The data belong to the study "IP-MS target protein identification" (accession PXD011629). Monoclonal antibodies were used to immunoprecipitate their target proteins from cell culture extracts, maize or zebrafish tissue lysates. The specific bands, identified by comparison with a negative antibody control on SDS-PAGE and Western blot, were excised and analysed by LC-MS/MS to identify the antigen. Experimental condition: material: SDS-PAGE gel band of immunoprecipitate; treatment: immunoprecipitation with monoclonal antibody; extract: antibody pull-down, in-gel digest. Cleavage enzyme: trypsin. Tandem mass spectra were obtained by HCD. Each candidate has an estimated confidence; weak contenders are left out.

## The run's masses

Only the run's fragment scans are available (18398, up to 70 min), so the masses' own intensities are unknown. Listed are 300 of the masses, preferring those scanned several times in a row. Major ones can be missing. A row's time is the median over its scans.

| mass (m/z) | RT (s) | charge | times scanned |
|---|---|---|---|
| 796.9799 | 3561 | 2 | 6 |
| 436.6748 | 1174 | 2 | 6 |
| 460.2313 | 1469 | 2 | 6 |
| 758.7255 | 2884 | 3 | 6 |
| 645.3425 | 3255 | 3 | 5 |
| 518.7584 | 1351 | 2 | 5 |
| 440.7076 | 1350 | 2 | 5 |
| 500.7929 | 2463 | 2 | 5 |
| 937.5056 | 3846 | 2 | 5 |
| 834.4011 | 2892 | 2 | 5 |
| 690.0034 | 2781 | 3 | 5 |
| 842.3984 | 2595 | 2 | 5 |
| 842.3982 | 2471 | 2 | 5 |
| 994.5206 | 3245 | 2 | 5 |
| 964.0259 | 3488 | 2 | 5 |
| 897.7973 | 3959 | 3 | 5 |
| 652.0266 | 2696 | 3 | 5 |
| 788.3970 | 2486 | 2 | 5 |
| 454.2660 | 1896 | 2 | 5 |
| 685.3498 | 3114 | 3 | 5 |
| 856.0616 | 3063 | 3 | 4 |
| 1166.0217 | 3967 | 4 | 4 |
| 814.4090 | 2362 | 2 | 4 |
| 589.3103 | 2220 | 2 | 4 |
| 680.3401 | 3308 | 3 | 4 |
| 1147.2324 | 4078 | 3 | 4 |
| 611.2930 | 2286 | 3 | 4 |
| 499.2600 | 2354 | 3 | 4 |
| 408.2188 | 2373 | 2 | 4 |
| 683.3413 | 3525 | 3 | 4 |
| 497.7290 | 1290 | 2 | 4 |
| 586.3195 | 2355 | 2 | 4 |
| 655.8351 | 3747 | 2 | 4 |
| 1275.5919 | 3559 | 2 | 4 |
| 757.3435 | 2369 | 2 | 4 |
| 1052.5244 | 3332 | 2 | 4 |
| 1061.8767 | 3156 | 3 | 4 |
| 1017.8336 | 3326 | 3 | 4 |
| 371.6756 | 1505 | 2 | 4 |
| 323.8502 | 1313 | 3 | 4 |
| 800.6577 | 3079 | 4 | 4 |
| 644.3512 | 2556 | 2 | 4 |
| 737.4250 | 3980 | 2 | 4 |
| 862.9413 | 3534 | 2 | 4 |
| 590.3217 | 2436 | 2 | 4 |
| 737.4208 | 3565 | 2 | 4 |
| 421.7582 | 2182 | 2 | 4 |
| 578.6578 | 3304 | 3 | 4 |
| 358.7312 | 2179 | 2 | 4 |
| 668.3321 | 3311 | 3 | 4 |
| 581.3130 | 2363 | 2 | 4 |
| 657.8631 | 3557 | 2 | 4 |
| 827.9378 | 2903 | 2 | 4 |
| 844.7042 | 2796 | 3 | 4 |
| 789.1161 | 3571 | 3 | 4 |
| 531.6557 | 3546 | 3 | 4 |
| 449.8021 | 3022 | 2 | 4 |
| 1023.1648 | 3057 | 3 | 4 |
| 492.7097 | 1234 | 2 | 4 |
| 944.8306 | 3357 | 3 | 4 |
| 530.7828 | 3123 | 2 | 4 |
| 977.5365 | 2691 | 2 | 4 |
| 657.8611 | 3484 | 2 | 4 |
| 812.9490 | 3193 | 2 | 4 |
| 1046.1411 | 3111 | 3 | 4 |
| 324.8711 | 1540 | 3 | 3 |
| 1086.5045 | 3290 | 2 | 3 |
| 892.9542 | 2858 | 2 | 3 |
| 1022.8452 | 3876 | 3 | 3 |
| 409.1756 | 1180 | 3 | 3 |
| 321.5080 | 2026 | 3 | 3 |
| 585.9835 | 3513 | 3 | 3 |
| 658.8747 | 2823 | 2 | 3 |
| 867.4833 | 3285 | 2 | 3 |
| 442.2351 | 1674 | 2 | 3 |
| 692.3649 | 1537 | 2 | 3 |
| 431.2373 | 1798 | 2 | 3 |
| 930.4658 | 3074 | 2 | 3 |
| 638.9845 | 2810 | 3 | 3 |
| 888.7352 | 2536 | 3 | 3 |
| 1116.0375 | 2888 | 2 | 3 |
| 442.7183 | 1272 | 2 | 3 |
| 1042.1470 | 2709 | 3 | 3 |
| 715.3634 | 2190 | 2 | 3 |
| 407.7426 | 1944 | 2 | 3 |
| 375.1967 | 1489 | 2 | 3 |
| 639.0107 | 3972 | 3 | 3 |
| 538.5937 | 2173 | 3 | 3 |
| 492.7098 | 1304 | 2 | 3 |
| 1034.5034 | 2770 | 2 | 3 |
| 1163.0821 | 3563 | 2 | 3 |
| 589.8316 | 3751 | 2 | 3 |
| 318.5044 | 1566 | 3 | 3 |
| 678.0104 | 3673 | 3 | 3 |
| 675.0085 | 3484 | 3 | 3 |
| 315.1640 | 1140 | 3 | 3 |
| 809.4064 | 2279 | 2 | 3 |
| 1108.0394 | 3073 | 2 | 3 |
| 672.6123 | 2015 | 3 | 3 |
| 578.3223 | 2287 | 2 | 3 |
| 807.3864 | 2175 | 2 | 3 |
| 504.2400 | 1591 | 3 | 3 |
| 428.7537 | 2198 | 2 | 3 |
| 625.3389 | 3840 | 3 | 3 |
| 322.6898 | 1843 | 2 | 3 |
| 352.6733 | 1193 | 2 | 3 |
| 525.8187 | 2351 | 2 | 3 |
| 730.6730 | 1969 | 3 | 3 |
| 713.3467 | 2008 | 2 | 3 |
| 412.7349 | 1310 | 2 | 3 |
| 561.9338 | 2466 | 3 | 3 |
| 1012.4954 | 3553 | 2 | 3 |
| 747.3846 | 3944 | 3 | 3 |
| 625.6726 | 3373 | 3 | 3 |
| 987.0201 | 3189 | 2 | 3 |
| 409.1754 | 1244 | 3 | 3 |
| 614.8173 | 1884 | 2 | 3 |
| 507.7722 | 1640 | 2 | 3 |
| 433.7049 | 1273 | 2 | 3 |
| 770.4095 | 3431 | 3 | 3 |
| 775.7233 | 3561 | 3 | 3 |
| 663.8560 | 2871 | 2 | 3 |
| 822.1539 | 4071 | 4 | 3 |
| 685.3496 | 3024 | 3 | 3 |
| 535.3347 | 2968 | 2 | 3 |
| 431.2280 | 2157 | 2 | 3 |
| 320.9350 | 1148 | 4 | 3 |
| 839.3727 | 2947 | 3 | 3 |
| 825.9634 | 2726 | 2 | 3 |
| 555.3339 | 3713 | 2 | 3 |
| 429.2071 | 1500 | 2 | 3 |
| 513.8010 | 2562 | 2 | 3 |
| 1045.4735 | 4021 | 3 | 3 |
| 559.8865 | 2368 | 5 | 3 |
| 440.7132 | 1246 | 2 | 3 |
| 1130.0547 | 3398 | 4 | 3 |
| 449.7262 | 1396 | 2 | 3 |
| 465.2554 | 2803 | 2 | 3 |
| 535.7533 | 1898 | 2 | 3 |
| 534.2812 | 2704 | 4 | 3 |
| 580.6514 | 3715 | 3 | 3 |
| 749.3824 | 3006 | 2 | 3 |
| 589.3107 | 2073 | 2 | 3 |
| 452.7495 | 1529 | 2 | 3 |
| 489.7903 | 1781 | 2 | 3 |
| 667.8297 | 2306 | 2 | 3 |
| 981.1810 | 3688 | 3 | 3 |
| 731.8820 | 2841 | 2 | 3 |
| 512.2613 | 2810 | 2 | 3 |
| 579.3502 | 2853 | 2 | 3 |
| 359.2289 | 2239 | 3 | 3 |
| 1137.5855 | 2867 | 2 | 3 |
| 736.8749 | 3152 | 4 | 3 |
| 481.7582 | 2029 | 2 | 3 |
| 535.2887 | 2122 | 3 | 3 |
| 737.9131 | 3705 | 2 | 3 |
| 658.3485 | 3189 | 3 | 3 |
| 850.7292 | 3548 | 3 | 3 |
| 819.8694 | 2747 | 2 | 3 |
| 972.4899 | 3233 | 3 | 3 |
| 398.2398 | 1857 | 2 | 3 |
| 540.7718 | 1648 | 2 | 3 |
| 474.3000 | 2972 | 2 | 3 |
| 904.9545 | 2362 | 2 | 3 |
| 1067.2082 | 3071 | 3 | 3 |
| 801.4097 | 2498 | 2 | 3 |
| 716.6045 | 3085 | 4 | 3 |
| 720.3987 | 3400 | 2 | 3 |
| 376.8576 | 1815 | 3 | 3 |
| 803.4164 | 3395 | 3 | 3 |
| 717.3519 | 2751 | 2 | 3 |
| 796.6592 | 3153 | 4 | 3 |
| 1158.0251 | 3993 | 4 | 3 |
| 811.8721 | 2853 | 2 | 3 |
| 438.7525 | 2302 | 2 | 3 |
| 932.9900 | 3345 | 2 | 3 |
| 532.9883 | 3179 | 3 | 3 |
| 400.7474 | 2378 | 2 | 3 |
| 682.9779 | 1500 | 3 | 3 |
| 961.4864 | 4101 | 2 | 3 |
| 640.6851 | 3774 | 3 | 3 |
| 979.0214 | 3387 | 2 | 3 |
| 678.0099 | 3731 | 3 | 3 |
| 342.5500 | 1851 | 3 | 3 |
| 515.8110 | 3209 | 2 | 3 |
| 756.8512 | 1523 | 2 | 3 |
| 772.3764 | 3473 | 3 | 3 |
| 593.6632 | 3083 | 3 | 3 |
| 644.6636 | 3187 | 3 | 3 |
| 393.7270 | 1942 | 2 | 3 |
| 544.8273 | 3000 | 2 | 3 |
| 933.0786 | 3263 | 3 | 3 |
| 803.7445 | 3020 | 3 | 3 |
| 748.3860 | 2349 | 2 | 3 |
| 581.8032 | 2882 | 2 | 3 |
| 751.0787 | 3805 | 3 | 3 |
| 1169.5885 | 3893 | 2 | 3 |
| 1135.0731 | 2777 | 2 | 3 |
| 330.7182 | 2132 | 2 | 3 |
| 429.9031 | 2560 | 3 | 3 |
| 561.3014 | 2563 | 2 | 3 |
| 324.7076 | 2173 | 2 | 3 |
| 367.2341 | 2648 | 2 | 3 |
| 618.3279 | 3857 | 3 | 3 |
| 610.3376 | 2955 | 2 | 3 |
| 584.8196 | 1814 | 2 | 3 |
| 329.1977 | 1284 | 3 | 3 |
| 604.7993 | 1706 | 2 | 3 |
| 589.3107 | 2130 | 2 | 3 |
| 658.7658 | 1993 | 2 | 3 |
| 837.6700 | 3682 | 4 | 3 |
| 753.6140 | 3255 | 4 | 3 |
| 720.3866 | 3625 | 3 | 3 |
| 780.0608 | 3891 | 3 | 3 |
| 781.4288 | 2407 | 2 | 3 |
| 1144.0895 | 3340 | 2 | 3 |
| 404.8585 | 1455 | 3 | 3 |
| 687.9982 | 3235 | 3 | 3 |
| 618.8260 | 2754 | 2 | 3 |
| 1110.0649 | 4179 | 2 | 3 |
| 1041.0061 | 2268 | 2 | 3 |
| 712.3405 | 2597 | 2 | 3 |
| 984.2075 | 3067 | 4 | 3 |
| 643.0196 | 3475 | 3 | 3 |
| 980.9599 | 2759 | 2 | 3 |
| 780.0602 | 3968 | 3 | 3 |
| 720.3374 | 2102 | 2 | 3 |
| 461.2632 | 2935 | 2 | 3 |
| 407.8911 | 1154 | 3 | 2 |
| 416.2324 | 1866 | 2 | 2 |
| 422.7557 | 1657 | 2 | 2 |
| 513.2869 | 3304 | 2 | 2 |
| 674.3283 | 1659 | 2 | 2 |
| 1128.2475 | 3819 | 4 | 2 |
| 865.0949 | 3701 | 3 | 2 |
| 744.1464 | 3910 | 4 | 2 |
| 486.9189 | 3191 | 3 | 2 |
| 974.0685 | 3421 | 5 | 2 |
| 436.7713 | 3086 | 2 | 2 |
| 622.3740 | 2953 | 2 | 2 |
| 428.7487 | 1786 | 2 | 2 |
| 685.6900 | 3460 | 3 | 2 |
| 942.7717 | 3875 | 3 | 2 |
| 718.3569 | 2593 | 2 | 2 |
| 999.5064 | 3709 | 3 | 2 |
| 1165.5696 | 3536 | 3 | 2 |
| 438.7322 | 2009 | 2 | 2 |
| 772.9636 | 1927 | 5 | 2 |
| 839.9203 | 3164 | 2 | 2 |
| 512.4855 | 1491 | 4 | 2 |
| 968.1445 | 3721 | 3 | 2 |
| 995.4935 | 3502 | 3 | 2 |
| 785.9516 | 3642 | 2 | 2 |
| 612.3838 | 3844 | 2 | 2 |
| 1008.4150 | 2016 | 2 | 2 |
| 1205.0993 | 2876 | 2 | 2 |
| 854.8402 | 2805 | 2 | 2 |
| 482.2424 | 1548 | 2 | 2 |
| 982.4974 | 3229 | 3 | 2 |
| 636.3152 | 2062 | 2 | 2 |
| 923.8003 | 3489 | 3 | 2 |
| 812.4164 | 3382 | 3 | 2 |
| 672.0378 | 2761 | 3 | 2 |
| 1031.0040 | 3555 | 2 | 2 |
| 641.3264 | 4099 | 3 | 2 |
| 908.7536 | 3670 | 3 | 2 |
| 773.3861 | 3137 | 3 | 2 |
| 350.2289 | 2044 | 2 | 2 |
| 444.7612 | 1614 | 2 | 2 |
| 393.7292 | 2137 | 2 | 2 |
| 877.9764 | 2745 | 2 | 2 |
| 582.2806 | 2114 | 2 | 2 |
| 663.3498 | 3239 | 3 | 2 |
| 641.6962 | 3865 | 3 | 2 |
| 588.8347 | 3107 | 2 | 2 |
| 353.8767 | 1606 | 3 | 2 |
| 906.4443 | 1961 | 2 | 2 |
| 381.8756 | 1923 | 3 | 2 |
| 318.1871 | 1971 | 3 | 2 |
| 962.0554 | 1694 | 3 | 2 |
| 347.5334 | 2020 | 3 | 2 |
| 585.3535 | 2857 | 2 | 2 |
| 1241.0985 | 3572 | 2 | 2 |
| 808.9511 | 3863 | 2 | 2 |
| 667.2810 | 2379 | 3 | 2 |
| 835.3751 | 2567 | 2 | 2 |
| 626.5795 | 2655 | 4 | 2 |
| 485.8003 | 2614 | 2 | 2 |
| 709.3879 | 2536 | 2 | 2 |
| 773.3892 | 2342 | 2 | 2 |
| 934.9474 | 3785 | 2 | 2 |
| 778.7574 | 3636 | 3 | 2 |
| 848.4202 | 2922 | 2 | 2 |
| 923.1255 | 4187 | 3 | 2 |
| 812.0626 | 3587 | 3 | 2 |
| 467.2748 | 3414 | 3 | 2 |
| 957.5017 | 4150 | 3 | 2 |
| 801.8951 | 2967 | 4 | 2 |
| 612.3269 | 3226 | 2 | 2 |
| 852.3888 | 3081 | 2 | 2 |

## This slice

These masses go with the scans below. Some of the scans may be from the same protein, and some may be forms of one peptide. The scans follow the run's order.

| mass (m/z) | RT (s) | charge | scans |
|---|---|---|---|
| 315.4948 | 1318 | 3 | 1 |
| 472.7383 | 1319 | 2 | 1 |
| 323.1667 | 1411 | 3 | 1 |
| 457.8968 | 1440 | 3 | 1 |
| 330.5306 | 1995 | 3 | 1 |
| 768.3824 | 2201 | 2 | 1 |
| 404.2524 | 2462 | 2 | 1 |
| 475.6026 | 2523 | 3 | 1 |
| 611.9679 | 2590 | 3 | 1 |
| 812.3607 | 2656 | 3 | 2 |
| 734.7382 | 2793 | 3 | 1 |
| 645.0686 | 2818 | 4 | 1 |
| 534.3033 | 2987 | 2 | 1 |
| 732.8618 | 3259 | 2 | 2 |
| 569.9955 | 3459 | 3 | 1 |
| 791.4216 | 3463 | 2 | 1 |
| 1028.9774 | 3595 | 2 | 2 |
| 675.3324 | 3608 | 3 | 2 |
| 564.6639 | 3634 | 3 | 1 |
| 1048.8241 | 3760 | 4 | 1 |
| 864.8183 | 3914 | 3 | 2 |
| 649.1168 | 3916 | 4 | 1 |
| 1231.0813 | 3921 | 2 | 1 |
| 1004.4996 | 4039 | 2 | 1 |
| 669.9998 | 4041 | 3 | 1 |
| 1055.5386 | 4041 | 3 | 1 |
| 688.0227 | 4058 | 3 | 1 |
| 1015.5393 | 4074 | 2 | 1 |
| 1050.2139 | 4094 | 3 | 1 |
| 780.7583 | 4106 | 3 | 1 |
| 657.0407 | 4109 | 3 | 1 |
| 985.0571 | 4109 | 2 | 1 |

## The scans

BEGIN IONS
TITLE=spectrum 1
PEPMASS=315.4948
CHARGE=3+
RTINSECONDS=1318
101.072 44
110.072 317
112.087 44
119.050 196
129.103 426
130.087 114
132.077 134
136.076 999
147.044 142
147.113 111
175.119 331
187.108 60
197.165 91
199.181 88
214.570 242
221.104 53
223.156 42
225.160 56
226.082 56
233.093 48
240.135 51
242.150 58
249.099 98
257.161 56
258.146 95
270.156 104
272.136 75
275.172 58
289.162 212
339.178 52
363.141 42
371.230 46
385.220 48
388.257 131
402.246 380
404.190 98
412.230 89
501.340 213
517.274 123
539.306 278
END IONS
ID: YNQHINR
Chance of being right: 95%
Alternative assignments: none in contention
From: Solute carrier family 25 member 32 (SLC25A32, Q9H2D1, Homo sapiens)
Interpreted peaks:
101.072 → imm Q
110.072 → imm H
112.087 → imm R-17
136.076 → imm Y
175.119 → y1
270.156 → y4^2
272.136 → y2-17
289.162 → y2
385.220 → y3-17
402.246 → y3
539.306 → y4

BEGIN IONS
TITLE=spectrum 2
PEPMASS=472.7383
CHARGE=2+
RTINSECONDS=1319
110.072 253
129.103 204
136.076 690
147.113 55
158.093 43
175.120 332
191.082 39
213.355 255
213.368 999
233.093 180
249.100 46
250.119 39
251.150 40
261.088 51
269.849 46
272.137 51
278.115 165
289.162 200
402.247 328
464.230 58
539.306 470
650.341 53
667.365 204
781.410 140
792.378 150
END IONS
Same neutral mass as scan 1, at another charge and at about the same time. The peaks in common include that scan's y1, y2, y3 and y4.
ID: YNQHINR
Chance of being right: 99%
Alternative assignments: none in contention
From: Solute carrier family 25 member 32 (SLC25A32, Q9H2D1, Homo sapiens)
Interpreted peaks:
110.072 → imm H
136.076 → imm Y
158.093 → y1-17
175.120 → y1
250.119 → a2
251.150 → int. HI
261.088 → b2-17
272.137 → y2-17
278.115 → b2
289.162 → y2
402.247 → y3
464.230 → p-17^2
539.306 → y4
650.341 → y5-17
667.365 → y5
781.410 → y6

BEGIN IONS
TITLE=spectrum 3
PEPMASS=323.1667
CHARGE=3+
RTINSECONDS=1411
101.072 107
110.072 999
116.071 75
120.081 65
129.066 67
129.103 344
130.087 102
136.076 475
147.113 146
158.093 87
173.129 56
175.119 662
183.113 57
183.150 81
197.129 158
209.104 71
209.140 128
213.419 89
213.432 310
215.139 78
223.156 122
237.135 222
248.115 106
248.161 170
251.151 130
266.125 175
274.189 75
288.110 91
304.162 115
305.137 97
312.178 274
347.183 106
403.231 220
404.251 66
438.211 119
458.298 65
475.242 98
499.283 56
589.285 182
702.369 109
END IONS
ID: GAHLNYHR
Chance of being right: 99%
Alternative assignments: none in contention
From: Mitochondrial nicotinamide adenine dinucleotide transporter SLC25A51 (SLC25A51, Q9H1U9, Homo sapiens) (or a close relative)
Interpreted peaks:
101.072 → a2
110.072 → imm H
129.066 → b2
136.076 → imm Y
158.093 → y1-17
175.119 → y1
209.104 → int. AH
223.156 → int. HL-28
248.115 → b3-18
251.151 → int. HL
266.125 → b3
304.162 → y7^3
312.178 → y2
475.242 → y3
589.285 → y4
702.369 → y5

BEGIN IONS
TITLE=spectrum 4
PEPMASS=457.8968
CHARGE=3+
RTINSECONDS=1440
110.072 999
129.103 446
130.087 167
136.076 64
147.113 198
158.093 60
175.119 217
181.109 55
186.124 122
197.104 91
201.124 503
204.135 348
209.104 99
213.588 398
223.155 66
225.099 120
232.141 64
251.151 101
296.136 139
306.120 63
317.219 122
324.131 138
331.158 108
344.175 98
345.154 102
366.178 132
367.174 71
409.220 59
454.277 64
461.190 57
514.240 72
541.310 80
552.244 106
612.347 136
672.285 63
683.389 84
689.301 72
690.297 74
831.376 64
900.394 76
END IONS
ID: DLHADHAASHIGK
Chance of being right: 99%
Alternative assignments: none in contention
From: NADH dehydrogenase (ubiquinone) complex I, assembly factor 6 (NDUFAF6, Q330K2, Homo sapiens)
Interpreted peaks:
110.072 → imm H
129.103 → y1-18
130.087 → y1-17
147.113 → y1
181.109 → int. HA-28
186.124 → y2-18
197.104 → int. SH-28
201.124 → a2
204.135 → y2
209.104 → int. HA
223.155 → int. LH-28
225.099 → int. SH
251.151 → int. LH
296.136 → int. ASH
317.219 → y3
324.131 → int. HAD
345.154 → b6^2
366.178 → b3
367.174 → int. HAAS
409.220 → int. ASHI
454.277 → y4
461.190 → int. HADH
541.310 → y5
552.244 → b5
612.347 → y6
683.389 → y7
689.301 → b6
831.376 → b8
900.394 → b9-18

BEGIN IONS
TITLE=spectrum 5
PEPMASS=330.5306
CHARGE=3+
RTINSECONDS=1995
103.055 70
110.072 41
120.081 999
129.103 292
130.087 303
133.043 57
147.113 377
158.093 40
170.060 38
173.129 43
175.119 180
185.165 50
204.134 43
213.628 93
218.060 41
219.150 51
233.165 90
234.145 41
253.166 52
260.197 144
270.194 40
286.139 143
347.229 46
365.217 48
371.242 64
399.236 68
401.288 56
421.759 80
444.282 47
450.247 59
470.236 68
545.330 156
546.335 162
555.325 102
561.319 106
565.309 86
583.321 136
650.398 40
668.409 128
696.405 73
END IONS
ID: FIREPSLK
Chance of being right: 99%
Alternative assignments: none in contention
From: Alpha-1,3/1,6-mannosyltransferase ALG2 (ALG2, Q9H553, Homo sapiens)
Interpreted peaks:
120.081 → imm F
129.103 → y1-18
130.087 → y1-17
147.113 → y1
233.165 → a2
260.197 → y2
270.194 → int. IR
347.229 → y3
365.217 → y6^2
399.236 → int. IRE
421.759 → y7^2
444.282 → y4
470.236 → int. REPS

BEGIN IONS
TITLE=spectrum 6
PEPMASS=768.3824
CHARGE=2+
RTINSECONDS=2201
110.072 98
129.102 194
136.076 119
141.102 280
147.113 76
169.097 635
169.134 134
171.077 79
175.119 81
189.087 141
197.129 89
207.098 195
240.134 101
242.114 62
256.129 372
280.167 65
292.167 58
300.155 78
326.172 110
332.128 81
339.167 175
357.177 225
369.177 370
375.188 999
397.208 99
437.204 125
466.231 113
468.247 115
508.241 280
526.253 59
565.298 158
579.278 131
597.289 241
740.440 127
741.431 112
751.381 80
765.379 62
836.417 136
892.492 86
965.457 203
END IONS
ID: EPVEAAPAAEPVPAST
Chance of being right: 99%
Alternative assignments: none in contention
From: ATP-dependent Clp protease proteolytic subunit, mitochondrial (CLPP, Q16740, Homo sapiens)
Interpreted peaks:
141.102 → int. AP-28
169.097 → int. AP
169.134 → int. PV-28
189.087 → y2-18
197.129 → int. PV
207.098 → y2
240.134 → int. AAP
256.129 → int. PAS
300.155 → int. VEA
326.172 → b3
357.177 → y4-18
369.177 → int. EAAP
375.188 → y4
397.208 → int. PVEA
437.204 → b4-18
466.231 → int. PAAEP
468.247 → int. PVEAA
508.241 → b5-18
526.253 → b5
565.298 → int. PVEAAP
579.278 → b6-18
597.289 → b6
765.379 → b8
836.417 → b9
965.457 → b10

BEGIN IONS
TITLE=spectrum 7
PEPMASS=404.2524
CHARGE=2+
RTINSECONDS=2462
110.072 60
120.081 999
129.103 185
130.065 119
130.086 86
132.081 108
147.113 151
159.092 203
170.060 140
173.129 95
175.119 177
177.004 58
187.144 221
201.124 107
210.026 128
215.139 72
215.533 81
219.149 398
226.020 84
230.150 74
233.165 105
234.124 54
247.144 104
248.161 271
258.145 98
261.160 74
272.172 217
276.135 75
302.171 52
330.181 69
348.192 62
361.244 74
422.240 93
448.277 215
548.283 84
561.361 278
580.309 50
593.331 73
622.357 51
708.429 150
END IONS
ID: VFISITK
Chance of being right: 95%
Alternative assignments: none in contention
From: Ceramide synthase 5 (CERS5, Q8N5B7, Homo sapiens)
Interpreted peaks:
120.081 → imm F
129.103 → y1-18
130.086 → y1-17
147.113 → y1
173.129 → int. IS-28
187.144 → int. IT-28
201.124 → int. IS
215.139 → int. IT
219.149 → a2
230.150 → y2-18
233.165 → int. FI-28
247.144 → b2
248.161 → y2
261.160 → int. FI
302.171 → int. SIT
330.181 → int. FIS-18
348.192 → int. FIS
361.244 → y3
448.277 → y4
561.361 → y5
708.429 → y6

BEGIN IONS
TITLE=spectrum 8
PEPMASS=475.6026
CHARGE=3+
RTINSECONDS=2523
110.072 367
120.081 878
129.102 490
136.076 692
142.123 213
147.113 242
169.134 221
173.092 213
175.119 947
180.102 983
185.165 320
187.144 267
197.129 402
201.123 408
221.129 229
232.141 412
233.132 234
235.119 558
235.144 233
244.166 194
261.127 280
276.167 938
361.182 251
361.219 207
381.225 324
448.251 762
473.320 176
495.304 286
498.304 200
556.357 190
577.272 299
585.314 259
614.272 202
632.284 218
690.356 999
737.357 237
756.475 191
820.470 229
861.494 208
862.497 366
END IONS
ID: LTAATFTVM[+15.9949]GLKR
Chance of being right: 90%
Alternative assignments: none in contention
From: Peroxisomal membrane protein PMP34 (SLC25A17, O43808, Homo sapiens)
Interpreted peaks:
120.081 → imm F
175.119 → y1
187.144 → a2
197.129 → b2-18
473.320 → y4
556.357 → y5-64
756.475 → y7-64
820.470 → y7

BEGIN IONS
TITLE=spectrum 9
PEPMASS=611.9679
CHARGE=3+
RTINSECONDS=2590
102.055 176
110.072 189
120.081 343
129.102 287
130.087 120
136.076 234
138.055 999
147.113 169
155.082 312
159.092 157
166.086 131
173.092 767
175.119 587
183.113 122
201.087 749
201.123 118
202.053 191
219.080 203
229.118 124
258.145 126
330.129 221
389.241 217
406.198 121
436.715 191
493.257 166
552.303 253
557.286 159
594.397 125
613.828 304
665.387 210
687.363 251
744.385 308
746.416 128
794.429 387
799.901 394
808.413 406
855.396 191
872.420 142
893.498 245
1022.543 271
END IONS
ID: AM[+15.9949]QNFLQLPEAERDR
Chance of being right: 99%
Alternative assignments: none in contention
From: DNA-binding protein SATB1 (SATB1, Q01826, Homo sapiens)
Interpreted peaks:
102.055 → imm E
120.081 → imm F
155.082 → b2-64
175.119 → y1
219.080 → b2
330.129 → int. EAE
436.715 → y7^2
493.257 → y8^2
557.286 → y9^2
613.828 → y10^2
687.363 → y11^2
744.385 → y12^2
799.901 → y13-17^2
808.413 → y13^2
855.396 → y7-17
872.420 → y7

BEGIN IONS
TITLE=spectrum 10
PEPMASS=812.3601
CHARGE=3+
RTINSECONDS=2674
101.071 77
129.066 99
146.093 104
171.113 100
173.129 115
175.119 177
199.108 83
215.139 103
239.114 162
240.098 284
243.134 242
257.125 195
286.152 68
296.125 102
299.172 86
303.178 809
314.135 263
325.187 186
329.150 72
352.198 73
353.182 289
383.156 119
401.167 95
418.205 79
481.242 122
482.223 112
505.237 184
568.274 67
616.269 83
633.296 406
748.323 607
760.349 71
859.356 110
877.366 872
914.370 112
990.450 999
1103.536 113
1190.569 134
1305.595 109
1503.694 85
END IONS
ID: not identified

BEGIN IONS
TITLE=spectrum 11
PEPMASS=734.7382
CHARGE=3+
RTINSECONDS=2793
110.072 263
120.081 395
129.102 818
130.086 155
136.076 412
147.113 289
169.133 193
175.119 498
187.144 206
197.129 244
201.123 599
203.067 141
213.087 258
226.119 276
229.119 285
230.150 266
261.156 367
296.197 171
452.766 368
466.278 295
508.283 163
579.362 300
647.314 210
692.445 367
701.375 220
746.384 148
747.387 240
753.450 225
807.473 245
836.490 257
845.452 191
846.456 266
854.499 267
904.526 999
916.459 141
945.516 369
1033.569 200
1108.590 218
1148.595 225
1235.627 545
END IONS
ID: DLTKPVVTISDEPDILYKR
Chance of being right: 99%
Alternative assignments: none in contention
From: Small ribosomal subunit protein uS10m (MRPS10, P82664, Homo sapiens)
Interpreted peaks:
136.076 → imm Y
169.133 → int. PV-28
175.119 → y1
197.129 → int. PV
201.123 → a2
203.067 → int. SD
213.087 → int. PD
229.119 → b2
230.150 → int. TK
296.197 → int. PVV
452.766 → y7^2
466.278 → y3
508.283 → y8-18^2
579.362 → y4
692.445 → y5
753.450 → b7
807.473 → y6
836.490 → b8-18
854.499 → b8
904.526 → y7
1033.569 → y8
1148.595 → y9
1235.627 → y10

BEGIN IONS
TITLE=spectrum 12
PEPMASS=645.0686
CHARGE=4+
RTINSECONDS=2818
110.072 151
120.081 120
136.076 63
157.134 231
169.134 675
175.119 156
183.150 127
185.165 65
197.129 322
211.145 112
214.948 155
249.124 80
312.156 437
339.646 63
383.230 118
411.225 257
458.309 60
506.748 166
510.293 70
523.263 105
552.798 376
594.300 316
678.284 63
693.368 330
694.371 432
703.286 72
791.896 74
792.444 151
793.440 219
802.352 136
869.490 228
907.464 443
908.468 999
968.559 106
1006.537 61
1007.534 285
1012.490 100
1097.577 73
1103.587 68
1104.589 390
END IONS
ID: EGKEHDLSVSSDSTHVTFYGLLR
Chance of being right: 60%
Alternative assignments: none in contention
From: Oxysterol-binding protein-related protein 8 (OSBPL8, Q9BZF1, Homo sapiens), if the peptide is right
Interpreted peaks:
110.072 → imm H
120.081 → imm F
136.076 → imm Y
175.119 → y1
339.646 → b6-18^2
458.309 → y4
678.284 → b6-18
791.896 → y14^2
869.490 → y7
968.559 → y8

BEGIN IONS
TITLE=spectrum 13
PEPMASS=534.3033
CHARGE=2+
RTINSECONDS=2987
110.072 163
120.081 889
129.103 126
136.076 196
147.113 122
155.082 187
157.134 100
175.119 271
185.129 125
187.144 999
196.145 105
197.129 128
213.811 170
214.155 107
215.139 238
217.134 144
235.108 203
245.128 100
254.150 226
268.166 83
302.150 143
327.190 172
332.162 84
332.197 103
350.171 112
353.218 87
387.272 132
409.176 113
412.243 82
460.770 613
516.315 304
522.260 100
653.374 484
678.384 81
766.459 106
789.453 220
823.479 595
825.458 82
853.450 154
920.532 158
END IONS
ID: FPGLHELVR
Chance of being right: 99%
Alternative assignments: none in contention
From: Tyrosine-protein kinase Lck (LCK, P06239, Homo sapiens)
Interpreted peaks:
110.072 → imm H
120.081 → imm F
155.082 → int. PG
175.119 → y1
217.134 → a2
245.128 → b2
268.166 → int. PGL
302.150 → b3
327.190 → y5^2
387.272 → y3
412.243 → y7^2
460.770 → y8^2
516.315 → y4
653.374 → y5
766.459 → y6
823.479 → y7
920.532 → y8

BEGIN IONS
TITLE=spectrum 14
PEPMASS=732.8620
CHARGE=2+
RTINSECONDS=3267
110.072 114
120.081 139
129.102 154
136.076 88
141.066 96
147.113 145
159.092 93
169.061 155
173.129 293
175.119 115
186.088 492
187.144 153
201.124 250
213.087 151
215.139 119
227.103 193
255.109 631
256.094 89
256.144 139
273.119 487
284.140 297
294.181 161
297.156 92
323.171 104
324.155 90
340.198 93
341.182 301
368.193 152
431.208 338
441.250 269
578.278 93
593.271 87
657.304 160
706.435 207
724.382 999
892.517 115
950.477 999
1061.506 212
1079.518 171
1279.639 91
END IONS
ID: ANSLEPEPWFFK
Chance of being right: 99%
Alternative assignments: none in contention
From: Tyrosine-protein kinase Lck (LCK, P06239, Homo sapiens)
Interpreted peaks:
120.081 → imm F
129.102 → y1-18
147.113 → y1
159.092 → imm W
169.061 → b2-17
173.129 → int. SL-28
186.088 → b2
201.124 → int. SL
227.103 → int. EP
255.109 → b3-18
256.094 → b3-17
256.144 → int. PW-28
273.119 → b3
284.140 → int. PW
294.181 → y2
324.155 → int. PEP
368.193 → b4-18
431.208 → int. PWF
441.250 → y3
578.278 → int. PWFF
657.304 → int. PEPWF
724.382 → y5
950.477 → y7
1061.506 → y8-18
1079.518 → y8
1279.639 → y10

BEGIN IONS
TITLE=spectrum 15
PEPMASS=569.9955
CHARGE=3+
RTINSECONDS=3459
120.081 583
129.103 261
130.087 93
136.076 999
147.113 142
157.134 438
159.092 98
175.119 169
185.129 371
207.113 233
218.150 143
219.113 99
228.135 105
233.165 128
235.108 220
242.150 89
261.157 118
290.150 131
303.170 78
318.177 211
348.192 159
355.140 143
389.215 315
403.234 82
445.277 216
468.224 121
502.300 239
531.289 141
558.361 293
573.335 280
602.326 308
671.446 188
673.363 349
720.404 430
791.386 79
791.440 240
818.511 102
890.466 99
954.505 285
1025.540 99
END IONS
ID: M[+15.9949]KLSSLDVFIIGAVAK
Chance of being right: 99%
Alternative assignments: none in contention
From: Peroxisomal membrane protein PMP34 (SLC25A17, O43808, Homo sapiens)
Interpreted peaks:
120.081 → imm F
129.103 → y1-18
130.087 → y1-17
147.113 → y1
218.150 → y2
228.135 → int. GAV
242.150 → int. IGA
445.277 → y5
558.361 → y6
671.446 → y7
818.511 → y8
890.466 → b8

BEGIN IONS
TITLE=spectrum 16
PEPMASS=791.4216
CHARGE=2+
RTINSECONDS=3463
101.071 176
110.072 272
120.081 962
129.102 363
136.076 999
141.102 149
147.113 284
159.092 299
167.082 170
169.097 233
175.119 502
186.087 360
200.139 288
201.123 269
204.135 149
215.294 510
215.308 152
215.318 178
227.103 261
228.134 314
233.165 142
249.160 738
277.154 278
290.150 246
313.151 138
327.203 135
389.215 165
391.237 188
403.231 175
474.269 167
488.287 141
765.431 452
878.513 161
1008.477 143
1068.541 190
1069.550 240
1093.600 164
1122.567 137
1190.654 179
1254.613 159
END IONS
ID: none found

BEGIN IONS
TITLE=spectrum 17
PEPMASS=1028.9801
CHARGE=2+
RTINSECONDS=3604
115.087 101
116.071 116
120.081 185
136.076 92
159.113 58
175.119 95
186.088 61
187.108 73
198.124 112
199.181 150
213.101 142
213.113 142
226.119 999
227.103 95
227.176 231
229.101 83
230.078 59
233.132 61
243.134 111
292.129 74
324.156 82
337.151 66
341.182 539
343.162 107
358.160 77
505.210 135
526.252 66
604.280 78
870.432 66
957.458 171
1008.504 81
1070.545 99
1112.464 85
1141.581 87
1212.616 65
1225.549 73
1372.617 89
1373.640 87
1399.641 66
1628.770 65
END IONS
ID: SVLEDFFTATEGQYQPQP
Chance of being right: 60%
Alternative assignments: none in contention
From: Tyrosine-protein kinase Lck (LCK, P06239, Homo sapiens), if the peptide is right
Interpreted peaks:
116.071 → y1
120.081 → imm F
136.076 → imm Y
159.113 → a2
187.108 → b2
226.119 → y2-18
227.103 → y2-17
324.156 → y3-17
341.182 → y3
358.160 → int. LED
526.252 → b5-18

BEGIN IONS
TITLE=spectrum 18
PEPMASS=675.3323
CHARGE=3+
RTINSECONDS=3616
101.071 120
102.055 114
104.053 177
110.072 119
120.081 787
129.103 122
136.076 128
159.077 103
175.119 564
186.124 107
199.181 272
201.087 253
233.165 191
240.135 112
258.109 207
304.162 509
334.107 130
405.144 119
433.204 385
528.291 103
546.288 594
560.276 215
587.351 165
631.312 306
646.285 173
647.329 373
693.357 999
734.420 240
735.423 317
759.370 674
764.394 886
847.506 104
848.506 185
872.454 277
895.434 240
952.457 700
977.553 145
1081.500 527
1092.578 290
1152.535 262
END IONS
ID: LLDM[+15.9949]AAQIAEGMAFIEER
Chance of being right: 99%
Alternative assignments: none in contention
From: Tyrosine-protein kinase Lck (LCK, P06239, Homo sapiens)
Interpreted peaks:
101.071 → imm Q
102.055 → imm E
104.053 → imm M
120.081 → imm F
175.119 → y1
199.181 → a2
201.087 → int. AE
258.109 → int. AEG
304.162 → y2
334.107 → int. DM[+15.9949]A
405.144 → int. DM[+15.9949]AA
433.204 → y3
546.288 → y4
560.276 → b5
631.312 → b6
693.357 → y5
759.370 → b7
764.394 → y6
872.454 → b8
895.434 → y7
952.457 → y8
1081.500 → y9
1152.535 → y10

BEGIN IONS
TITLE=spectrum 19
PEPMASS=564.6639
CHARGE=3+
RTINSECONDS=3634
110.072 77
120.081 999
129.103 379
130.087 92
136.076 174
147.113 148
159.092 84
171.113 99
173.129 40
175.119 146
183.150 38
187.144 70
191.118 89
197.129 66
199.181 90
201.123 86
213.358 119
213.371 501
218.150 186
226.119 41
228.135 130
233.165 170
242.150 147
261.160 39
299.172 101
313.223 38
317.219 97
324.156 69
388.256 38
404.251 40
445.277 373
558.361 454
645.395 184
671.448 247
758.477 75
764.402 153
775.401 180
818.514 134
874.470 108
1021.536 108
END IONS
Relative to scan 15, the neutral mass is about 15.99 Da lighter. Shared peaks include that scan's y1, y2, y5, y6, y7 and y8. Shifted by that mass: that scan's b8 to 874.470.
ID: MKLSSLDVFIIGAVAK
Chance of being right: 99%
Alternative assignments: none in contention
From: Peroxisomal membrane protein PMP34 (SLC25A17, O43808, Homo sapiens)
Interpreted peaks:
120.081 → imm F
129.103 → y1-18
130.087 → y1-17
147.113 → y1
171.113 → int. IG
201.123 → y2-17
218.150 → y2
228.135 → int. GAV
233.165 → int. FI-28
242.150 → int. IGA
261.160 → int. FI
299.172 → int. GAVA
317.219 → y3
388.256 → y4
445.277 → y5
558.361 → y6
671.448 → y7
775.401 → b7
818.514 → y8
874.470 → b8
1021.536 → b9

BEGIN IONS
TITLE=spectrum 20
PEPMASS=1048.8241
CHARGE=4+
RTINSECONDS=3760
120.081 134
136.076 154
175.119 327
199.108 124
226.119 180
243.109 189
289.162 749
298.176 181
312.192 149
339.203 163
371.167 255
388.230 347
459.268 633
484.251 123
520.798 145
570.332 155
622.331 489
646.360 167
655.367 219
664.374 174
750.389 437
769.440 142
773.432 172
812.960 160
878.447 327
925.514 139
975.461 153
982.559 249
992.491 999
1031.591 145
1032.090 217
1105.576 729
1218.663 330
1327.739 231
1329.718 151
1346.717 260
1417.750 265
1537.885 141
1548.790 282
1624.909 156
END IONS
ID: TPLPNLHPGLVSTPISPQLVNQQLVMAQLLNQQYAVNR
Chance of being right: 99%
Alternative assignments: none in contention
From: DNA-binding protein SATB1 (SATB1, Q01826, Homo sapiens)
Interpreted peaks:
136.076 → imm Y
175.119 → y1
199.108 → b2
226.119 → int. PQ
243.109 → int. NQ
289.162 → y2
298.176 → int. PIS
312.192 → b3
339.203 → int. PQL
371.167 → int. NQQ
388.230 → y3
459.268 → y4
484.251 → int. NQQL
520.798 → b10^2
570.332 → b11^2
622.331 → y5
655.367 → b13-18^2
664.374 → b13^2
750.389 → y6
769.440 → b15^2
773.432 → b7
812.960 → b16^2
878.447 → y7
925.514 → b18^2
975.461 → y8-17
992.491 → y8
1031.591 → b20^2
1032.090 → b20^2 M+1
1105.576 → y9
1218.663 → y10
1327.739 → b13
1346.717 → y11
1417.750 → y12
1537.885 → b15
1548.790 → y13
1624.909 → b16

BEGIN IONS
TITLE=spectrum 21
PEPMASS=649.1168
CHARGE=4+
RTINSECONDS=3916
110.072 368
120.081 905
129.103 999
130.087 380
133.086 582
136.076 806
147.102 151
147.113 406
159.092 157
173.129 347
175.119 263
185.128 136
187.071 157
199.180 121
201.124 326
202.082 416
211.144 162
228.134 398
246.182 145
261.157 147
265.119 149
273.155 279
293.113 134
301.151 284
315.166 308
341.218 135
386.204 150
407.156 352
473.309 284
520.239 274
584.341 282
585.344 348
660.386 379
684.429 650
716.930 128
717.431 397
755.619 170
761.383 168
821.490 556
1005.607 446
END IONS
ID: YENLIAGVSGGVLSNLALHPLDLVK via the M+1 peak
Chance of being right: 90%
Alternative assignments: none in contention
From: Solute carrier family 25 member 32 (SLC25A32, Q9H2D1, Homo sapiens)
Interpreted peaks:
110.072 → imm H
129.103 → y1-18
130.087 → y1-17
136.076 → imm Y
147.113 → y1
173.129 → int. LS-28
185.128 → int. IA
201.124 → int. LS
202.082 → int. SN
211.144 → int. PL
228.134 → int. NL
246.182 → y2
265.119 → a2
293.113 → b2
301.151 → int. GVSG
315.166 → int. LSN
341.218 → int. NLI
386.204 → int. SNLA
407.156 → b3
520.239 → b4
660.386 → y12^2
684.429 → y6
716.930 → y13^2
717.431 → y13^2 M+1
761.383 → b7
821.490 → y7
1005.607 → y9

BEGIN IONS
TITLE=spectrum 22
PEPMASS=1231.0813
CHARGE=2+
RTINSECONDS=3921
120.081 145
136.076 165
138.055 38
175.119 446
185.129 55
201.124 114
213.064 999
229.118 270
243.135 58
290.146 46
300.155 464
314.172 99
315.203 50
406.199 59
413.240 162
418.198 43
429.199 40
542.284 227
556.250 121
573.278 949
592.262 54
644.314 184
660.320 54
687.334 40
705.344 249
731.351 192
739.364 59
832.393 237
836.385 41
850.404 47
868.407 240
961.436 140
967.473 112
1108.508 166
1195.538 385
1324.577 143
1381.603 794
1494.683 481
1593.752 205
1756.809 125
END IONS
ID: DLALEYYVLGESFETSAPWDR
Chance of being right: 99%
Alternative assignments: none in contention
From: Alkyldihydroxyacetonephosphate synthase, peroxisomal (AGPS, O00116, Homo sapiens)
Interpreted peaks:
120.081 → imm F
136.076 → imm Y
175.119 → y1
185.129 → int. LA
201.124 → a2
229.118 → b2
243.135 → int. LE
290.146 → y2
300.155 → b3
314.172 → int. ALE
406.199 → int. LEY
413.240 → b4
542.284 → b5
556.250 → y4-17
573.278 → y4
644.314 → y5
687.334 → b6-18
705.344 → b6
731.351 → y6
832.393 → y7
850.404 → b7-18
868.407 → b7
961.436 → y8
967.473 → b8
1108.508 → y9
1195.538 → y10
1324.577 → y11
1381.603 → y12
1494.683 → y13
1593.752 → y14
1756.809 → y15

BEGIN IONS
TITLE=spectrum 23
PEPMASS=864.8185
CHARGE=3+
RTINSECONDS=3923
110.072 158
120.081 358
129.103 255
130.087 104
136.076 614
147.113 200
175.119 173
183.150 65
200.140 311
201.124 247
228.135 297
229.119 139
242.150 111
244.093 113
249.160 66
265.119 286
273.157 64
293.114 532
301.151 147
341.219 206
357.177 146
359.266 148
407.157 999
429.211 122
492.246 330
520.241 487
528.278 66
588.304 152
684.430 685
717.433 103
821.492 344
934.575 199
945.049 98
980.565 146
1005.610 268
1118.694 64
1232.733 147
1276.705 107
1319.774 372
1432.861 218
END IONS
ID: YENLIAGVSGGVLSNLALHPLDLVK
Chance of being right: 99%
Alternative assignments: none in contention
From: Solute carrier family 25 member 32 (SLC25A32, Q9H2D1, Homo sapiens)
Interpreted peaks:
110.072 → imm H
129.103 → y1-18
130.087 → y1-17
136.076 → imm Y
147.113 → y1
200.140 → int. NL-28
201.124 → int. LS
228.135 → int. NL
229.119 → int. LD
242.150 → int. IAG
244.093 → int. EN
265.119 → a2
293.114 → b2
301.151 → int. GVSG
341.219 → int. NLI
357.177 → int. ENL
359.266 → y3
407.157 → b3
492.246 → a4
520.241 → b4
684.430 → y6
821.492 → y7
934.575 → y8
945.049 → y19^2
980.565 → y20^2
1005.610 → y9
1118.694 → y10
1232.733 → y11
1319.774 → y12
1432.861 → y13

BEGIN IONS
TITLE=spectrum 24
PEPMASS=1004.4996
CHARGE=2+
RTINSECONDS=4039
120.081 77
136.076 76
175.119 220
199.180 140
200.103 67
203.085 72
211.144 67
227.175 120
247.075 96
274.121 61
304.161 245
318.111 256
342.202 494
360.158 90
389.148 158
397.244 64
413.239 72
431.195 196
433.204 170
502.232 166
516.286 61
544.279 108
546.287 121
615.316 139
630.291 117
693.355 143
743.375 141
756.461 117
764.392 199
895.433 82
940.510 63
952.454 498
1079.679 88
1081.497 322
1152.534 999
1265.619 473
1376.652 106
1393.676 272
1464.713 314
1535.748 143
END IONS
Against scan 18, the neutral mass is about 15.99 Da lighter. Recurring here: scan 18's y3, y4, y5, y6, y7, y8, y9 and y10. Moved by the same mass: scan 18's b5 to 544.279, b6 to 615.316, b7 to 743.375.
ID: LLDMAAQIAEGMAFIEER
Chance of being right: 99%
Alternative assignments: none in contention
From: Tyrosine-protein kinase Lck (LCK, P06239, Homo sapiens)
Interpreted peaks:
120.081 → imm F
175.119 → y1
199.180 → a2
200.103 → int. AQ
203.085 → int. MA
227.175 → b2
247.075 → int. DM
274.121 → int. MAA
304.161 → y2
318.111 → int. DMA
342.202 → b3
360.158 → int. LDM
389.148 → int. DMAA
431.195 → int. LDMA
433.204 → y3
516.286 → a5
544.279 → b5
546.287 → y4
615.316 → b6
693.355 → y5
743.375 → b7
764.392 → y6
895.433 → y7
952.454 → y8
1081.497 → y9
1152.534 → y10
1265.619 → y11
1376.652 → y12-17
1393.676 → y12
1464.713 → y13
1535.748 → y14

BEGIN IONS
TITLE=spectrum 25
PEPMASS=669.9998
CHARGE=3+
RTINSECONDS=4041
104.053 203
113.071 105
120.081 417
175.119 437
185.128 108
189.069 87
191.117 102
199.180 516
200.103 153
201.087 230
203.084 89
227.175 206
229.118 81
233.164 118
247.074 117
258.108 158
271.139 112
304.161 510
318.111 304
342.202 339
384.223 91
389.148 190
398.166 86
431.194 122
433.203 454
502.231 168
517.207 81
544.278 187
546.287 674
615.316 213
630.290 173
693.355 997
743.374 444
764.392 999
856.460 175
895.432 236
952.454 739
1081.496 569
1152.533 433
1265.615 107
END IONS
Same neutral mass as scan 24, at another charge and at about the same time. The peaks in common include scan 24's y4, y5, y6, y7, y8, y9, y10 and y11.
ID: LLDMAAQIAEGMAFIEER
Chance of being right: 99%
Alternative assignments: none in contention
From: Tyrosine-protein kinase Lck (LCK, P06239, Homo sapiens)
Interpreted peaks:
104.053 → imm M
120.081 → imm F
175.119 → y1
185.128 → int. IA
189.069 → int. GM
199.180 → a2
200.103 → int. AQ
201.087 → int. AE
203.084 → int. MA
227.175 → b2
229.118 → int. LD
247.074 → int. DM
258.108 → int. AEG
271.139 → int. AAQ
304.161 → y2
318.111 → int. DMA
342.202 → b3
384.223 → int. AAQI
389.148 → int. DMAA
431.194 → int. LDMA
433.203 → y3
544.278 → b5
546.287 → y4
615.316 → b6
693.355 → y5
743.374 → b7
764.392 → y6
856.460 → b8
895.432 → y7
952.454 → y8
1081.496 → y9
1152.533 → y10
1265.615 → y11

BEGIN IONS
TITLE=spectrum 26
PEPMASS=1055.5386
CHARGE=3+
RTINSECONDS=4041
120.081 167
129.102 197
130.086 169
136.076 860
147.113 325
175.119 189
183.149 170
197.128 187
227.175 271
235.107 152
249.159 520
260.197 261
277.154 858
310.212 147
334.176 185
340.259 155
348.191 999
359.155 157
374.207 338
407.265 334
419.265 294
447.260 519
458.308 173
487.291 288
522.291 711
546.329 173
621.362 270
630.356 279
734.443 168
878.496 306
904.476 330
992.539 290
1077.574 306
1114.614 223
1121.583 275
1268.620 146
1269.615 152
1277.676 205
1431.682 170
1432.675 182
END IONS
ID: LYAVVTQEPIYIITEYM[+15.9949]ENGSLVDFLK
Chance of being right: 99%
Alternative assignments: none in contention
From: Tyrosine-protein kinase Lck (LCK, P06239, Homo sapiens)
Interpreted peaks:
120.081 → imm F
129.102 → y1-18
130.086 → y1-17
136.076 → imm Y
147.113 → y1
227.175 → int. II
235.107 → int. YA
249.159 → a2
260.197 → y2
277.154 → b2
334.176 → int. YAV
348.191 → b3
359.155 → int. TQE
374.207 → int. PIY
407.265 → y3
419.265 → a4
447.260 → b4
487.291 → int. PIYI
522.291 → y4
546.329 → b5
621.362 → y5
734.443 → y6
878.496 → y8
904.476 → b8
992.539 → y9
1114.614 → b10
1121.583 → y10
1268.620 → y11
1269.615 → y11 M+1
1277.676 → b11
1431.682 → y12
1432.675 → y12 M+1

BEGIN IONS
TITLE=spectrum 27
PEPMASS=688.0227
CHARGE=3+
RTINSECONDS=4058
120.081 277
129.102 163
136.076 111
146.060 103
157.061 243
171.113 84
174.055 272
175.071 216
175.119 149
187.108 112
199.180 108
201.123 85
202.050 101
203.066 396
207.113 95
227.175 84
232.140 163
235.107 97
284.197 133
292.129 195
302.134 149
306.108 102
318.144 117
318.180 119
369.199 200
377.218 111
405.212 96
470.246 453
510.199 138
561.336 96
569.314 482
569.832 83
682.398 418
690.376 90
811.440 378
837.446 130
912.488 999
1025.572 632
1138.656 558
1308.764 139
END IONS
ID: SDVW[+31.9898]SFGILLTEIVTHGR
Chance of being right: 85%
Alternative assignments: none in contention
From: Tyrosine-protein kinase Lck (LCK, P06239, Homo sapiens)
Interpreted peaks:
120.081 → imm F
171.113 → int. GI
175.071 → a2
175.119 → y1
199.180 → int. IL-28
201.123 → int. VT
203.066 → b2
207.113 → int. SF-28
227.175 → int. IL
232.140 → y2
235.107 → int. SF
284.197 → int. GIL
292.129 → int. SFG
302.134 → b3
306.108 → int. W[+31.9898]S
318.144 → int. VW[+31.9898]
318.180 → int. FGI
369.199 → y3
405.212 → int. SFGI
470.246 → y4
510.199 → int. W[+31.9898]SFG
569.314 → y5
569.832 → y10^2
682.398 → y6
811.440 → y7
912.488 → y8
1025.572 → y9
1138.656 → y10
1308.764 → y12

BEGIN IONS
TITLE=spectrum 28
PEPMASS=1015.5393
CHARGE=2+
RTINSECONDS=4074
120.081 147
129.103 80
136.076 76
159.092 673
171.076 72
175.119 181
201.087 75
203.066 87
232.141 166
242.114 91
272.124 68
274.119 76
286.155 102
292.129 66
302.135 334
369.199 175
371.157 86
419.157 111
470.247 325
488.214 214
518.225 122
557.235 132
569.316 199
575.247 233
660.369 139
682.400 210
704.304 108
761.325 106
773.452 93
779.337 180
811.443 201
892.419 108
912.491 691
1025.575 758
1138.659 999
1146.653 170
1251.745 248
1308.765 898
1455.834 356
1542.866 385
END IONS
Compared with scan 27, the neutral mass is about 31.98 Da lighter. Shared peaks include that scan's y4, y5, y6, y7, y8, y9, y10 and y12.
ID: SDVWSFGILLTEIVTHGR
Chance of being right: 99%
Alternative assignments: none in contention
From: Tyrosine-protein kinase Lck (LCK, P06239, Homo sapiens)
Interpreted peaks:
120.081 → imm F
159.092 → imm W
175.119 → y1
203.066 → b2
232.141 → y2
274.119 → int. WS
286.155 → int. VW
292.129 → int. SFG
302.135 → b3
369.199 → y3
470.247 → y4
488.214 → b4
557.235 → b5-18
569.316 → y5
575.247 → b5
682.400 → y6
704.304 → b6-18
761.325 → b7-18
779.337 → b7
811.443 → y7
892.419 → b8
912.491 → y8
1025.575 → y9
1138.659 → y10
1251.745 → y11
1308.765 → y12
1455.834 → y13
1542.866 → y14

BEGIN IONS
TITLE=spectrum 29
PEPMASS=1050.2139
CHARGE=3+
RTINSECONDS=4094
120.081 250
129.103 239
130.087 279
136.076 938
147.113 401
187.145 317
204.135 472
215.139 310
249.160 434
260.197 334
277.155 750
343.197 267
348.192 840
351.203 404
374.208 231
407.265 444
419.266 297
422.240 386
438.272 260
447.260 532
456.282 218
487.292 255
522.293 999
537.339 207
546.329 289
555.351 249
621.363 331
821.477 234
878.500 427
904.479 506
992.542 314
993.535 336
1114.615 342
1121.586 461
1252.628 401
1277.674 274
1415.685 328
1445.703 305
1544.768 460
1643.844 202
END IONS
Relative to scan 26, this peptide measures about 15.97 Da lighter. The peaks in common include that scan's y1, y2, y3, y4, y5, y8, y9 and y10. Moved by the same mass: scan 26's y11 to 1252.628, y12 to 1415.685.
ID: LYAVVTQEPIYIITEYMENGSLVDFLK
Chance of being right: 99%
Alternative assignments: none in contention
From: Tyrosine-protein kinase Lck (LCK, P06239, Homo sapiens)
Interpreted peaks:
120.081 → imm F
129.103 → y1-18
130.087 → y1-17
136.076 → imm Y
147.113 → y1
187.145 → int. IT-28
204.135 → y3^2
215.139 → int. IT
249.160 → a2
260.197 → y2
277.155 → b2
348.192 → b3
374.208 → int. PIY
407.265 → y3
419.266 → a4
447.260 → b4
487.292 → int. PIYI
522.293 → y4
546.329 → b5
621.363 → y5
821.477 → y7
878.500 → y8
904.479 → b8
992.542 → y9
1114.615 → b10
1121.586 → y10
1252.628 → y11
1277.674 → b11
1415.685 → y12

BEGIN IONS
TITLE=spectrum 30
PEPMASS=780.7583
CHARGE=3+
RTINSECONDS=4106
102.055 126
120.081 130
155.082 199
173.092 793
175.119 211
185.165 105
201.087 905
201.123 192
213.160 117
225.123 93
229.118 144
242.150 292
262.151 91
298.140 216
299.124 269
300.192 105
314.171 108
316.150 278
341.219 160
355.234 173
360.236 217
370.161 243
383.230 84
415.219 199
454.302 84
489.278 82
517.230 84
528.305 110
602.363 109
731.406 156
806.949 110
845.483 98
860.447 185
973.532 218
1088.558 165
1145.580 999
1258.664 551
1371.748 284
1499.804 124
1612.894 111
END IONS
ID: AELDSLVLQLLGDLEELEGKR
Chance of being right: 99%
Alternative assignments: none in contention
From: Vacuolar ATPase assembly protein VMA22 (VMA22, Q96NT0, Homo sapiens)
Interpreted peaks:
102.055 → imm E
173.092 → a2
175.119 → y1
185.165 → int. LV-28
201.087 → b2
201.123 → int. SL
213.160 → int. LV
229.118 → int. LD
242.150 → int. LQ
298.140 → int. LDS-18
300.192 → int. SLV
314.171 → b3
316.150 → int. LDS
341.219 → int. VLQ
355.234 → int. LQL
360.236 → y3
415.219 → int. DSLV
454.302 → int. LVLQ
489.278 → y4
602.363 → y5
731.406 → y6
806.949 → y14^2
860.447 → y7
973.532 → y8
1088.558 → y9
1145.580 → y10
1258.664 → y11
1371.748 → y12
1499.804 → y13
1612.894 → y14

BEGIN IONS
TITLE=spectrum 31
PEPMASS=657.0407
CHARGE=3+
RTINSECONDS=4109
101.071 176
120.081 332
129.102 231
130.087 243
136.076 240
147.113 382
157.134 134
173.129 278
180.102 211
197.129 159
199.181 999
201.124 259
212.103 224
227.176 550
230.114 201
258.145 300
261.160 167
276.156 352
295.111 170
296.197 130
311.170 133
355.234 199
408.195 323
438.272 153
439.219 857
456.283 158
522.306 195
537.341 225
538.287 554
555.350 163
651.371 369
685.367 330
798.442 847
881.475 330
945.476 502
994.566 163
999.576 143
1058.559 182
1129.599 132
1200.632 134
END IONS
ID: LLQTVLTAALM[+15.9949]FLVYEK
Chance of being right: 99%
Alternative assignments: none in contention
From: Peroxisomal membrane protein PMP34 (SLC25A17, O43808, Homo sapiens)
Interpreted peaks:
101.071 → imm Q
120.081 → imm F
129.102 → y1-18
130.087 → y1-17
136.076 → imm Y
147.113 → y1
173.129 → int. TV-28
199.181 → a2
201.124 → int. TV
212.103 → int. QT-18
227.176 → b2
230.114 → int. QT
258.145 → y2-18
261.160 → int. FL
276.156 → y2
295.111 → int. M[+15.9949]F
355.234 → b3
408.195 → int. LM[+15.9949]F
438.272 → b4-18
439.219 → y3
456.283 → b4
537.341 → b5-18
538.287 → y4
555.350 → b5
651.371 → y5
798.442 → y6
881.475 → y7-64
945.476 → y7
994.566 → y8-64
1058.559 → y8
1129.599 → y9
1200.632 → y10

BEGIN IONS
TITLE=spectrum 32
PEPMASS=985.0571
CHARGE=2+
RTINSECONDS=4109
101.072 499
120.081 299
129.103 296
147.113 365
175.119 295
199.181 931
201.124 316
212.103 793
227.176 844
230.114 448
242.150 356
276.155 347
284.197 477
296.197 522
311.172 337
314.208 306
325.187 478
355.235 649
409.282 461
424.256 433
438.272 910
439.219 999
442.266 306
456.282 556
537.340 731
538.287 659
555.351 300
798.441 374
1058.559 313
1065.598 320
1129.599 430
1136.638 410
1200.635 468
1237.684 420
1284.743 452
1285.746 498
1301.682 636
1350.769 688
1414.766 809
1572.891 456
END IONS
Same neutral mass as scan 31, at another charge and at about the same time. Recurring here: that scan's y1, y2, y3, y4, y6, y8, y9 and y10.
ID: LLQTVLTAALM[+15.9949]FLVYEK
Chance of being right: 99%
Alternative assignments: none in contention
From: Peroxisomal membrane protein PMP34 (SLC25A17, O43808, Homo sapiens)
Interpreted peaks:
101.072 → imm Q
120.081 → imm F
129.103 → y1-18
147.113 → y1
199.181 → a2
201.124 → int. TV
212.103 → int. QT-18
227.176 → b2
230.114 → int. QT
242.150 → int. LQ
276.155 → y2
296.197 → int. TVL-18
314.208 → int. TVL
355.235 → b3
438.272 → b4-18
439.219 → y3
442.266 → int. LQTV
456.282 → b4
537.340 → b5-18
538.287 → y4
555.351 → b5
798.441 → y6
1058.559 → y8
1065.598 → y9-64
1129.599 → y9
1136.638 → y10-64
1200.635 → y10
1237.684 → y11-64
1301.682 → y11
1350.769 → y12-64
1414.766 → y12

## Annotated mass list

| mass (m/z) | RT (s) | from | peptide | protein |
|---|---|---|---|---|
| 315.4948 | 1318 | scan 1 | YNQHINR | SLC25A32 |
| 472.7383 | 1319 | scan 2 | YNQHINR | SLC25A32 |
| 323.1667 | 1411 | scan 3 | GAHLNYHR | SLC25A51 (or a close relative) |
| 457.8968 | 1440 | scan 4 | DLHADHAASHIGK | NDUFAF6 |
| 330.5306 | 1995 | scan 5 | FIREPSLK | ALG2 |
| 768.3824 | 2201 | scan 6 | EPVEAAPAAEPVPAST | CLPP |
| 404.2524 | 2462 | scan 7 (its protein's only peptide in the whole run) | VFISITK | CERS5 (rests on one peptide) |
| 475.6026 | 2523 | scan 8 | LTAATFTVM[+15.9949]GLKR | SLC25A17 |
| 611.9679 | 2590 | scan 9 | AM[+15.9949]QNFLQLPEAERDR | SATB1 |
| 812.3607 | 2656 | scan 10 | unassigned | - |
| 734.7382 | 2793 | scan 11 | DLTKPVVTISDEPDILYKR | MRPS10 |
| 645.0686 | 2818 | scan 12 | EGKEHDLSVSSDSTHVTFYGLLR (uncertain) | OSBPL8, if the peptide is right |
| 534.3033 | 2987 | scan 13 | FPGLHELVR | LCK |
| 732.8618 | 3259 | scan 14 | ANSLEPEPWFFK | LCK |
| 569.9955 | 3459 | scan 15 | M[+15.9949]KLSSLDVFIIGAVAK | SLC25A17 |
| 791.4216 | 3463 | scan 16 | unassigned | - |
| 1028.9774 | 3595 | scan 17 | SVLEDFFTATEGQYQPQP (uncertain) | LCK, if the peptide is right |
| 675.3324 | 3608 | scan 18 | LLDM[+15.9949]AAQIAEGMAFIEER | LCK |
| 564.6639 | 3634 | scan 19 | MKLSSLDVFIIGAVAK | SLC25A17 |
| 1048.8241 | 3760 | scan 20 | TPLPNLHPGLVSTPISPQLVNQQLVMAQLLNQQYAVNR | SATB1 |
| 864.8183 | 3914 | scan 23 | YENLIAGVSGGVLSNLALHPLDLVK | SLC25A32 |
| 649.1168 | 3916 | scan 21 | YENLIAGVSGGVLSNLALHPLDLVK via the M+1 peak | SLC25A32 |
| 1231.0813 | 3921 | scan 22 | DLALEYYVLGESFETSAPWDR | AGPS |
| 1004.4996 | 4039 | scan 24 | LLDMAAQIAEGMAFIEER | LCK |
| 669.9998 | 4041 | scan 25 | LLDMAAQIAEGMAFIEER | LCK |
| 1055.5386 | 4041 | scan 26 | LYAVVTQEPIYIITEYM[+15.9949]ENGSLVDFLK | LCK |
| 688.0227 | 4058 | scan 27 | SDVW[+31.9898]SFGILLTEIVTHGR | LCK |
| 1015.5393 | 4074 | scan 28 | SDVWSFGILLTEIVTHGR | LCK |
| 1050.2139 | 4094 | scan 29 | LYAVVTQEPIYIITEYMENGSLVDFLK | LCK |
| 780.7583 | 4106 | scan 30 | AELDSLVLQLLGDLEELEGKR | VMA22 |
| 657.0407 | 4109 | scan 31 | LLQTVLTAALM[+15.9949]FLVYEK | SLC25A17 |
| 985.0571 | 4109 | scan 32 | LLQTVLTAALM[+15.9949]FLVYEK | SLC25A17 |

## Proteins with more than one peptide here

- Scans 1, 2, 21 and 23: 2 peptides of Solute carrier family 25 member 32 (SLC25A32, Q9H2D1, Homo sapiens). These scans cover residues 23-47 and 210-216 of its 315 residues.
- Scans 8, 15, 19, 31 and 32: 3 peptides of Peroxisomal membrane protein PMP34 (SLC25A17, O43808, Homo sapiens). These scans cover residues 198-213 and 274-303 of its 307 residues.
- Scans 9 and 20: 2 peptides of DNA-binding protein SATB1 (SATB1, Q01826, Homo sapiens). These scans cover residues 298-335 and 428-442 of its 763 residues.
- Scans 13, 14, 18, 24, 25, 26, 27, 28 and 29: 5 peptides of Tyrosine-protein kinase Lck (LCK, P06239, Homo sapiens). These scans cover residues 119-130, 199-207, 303-329, 341-358 and 421-438 of its 509 residues. Scan 17 may belong here too.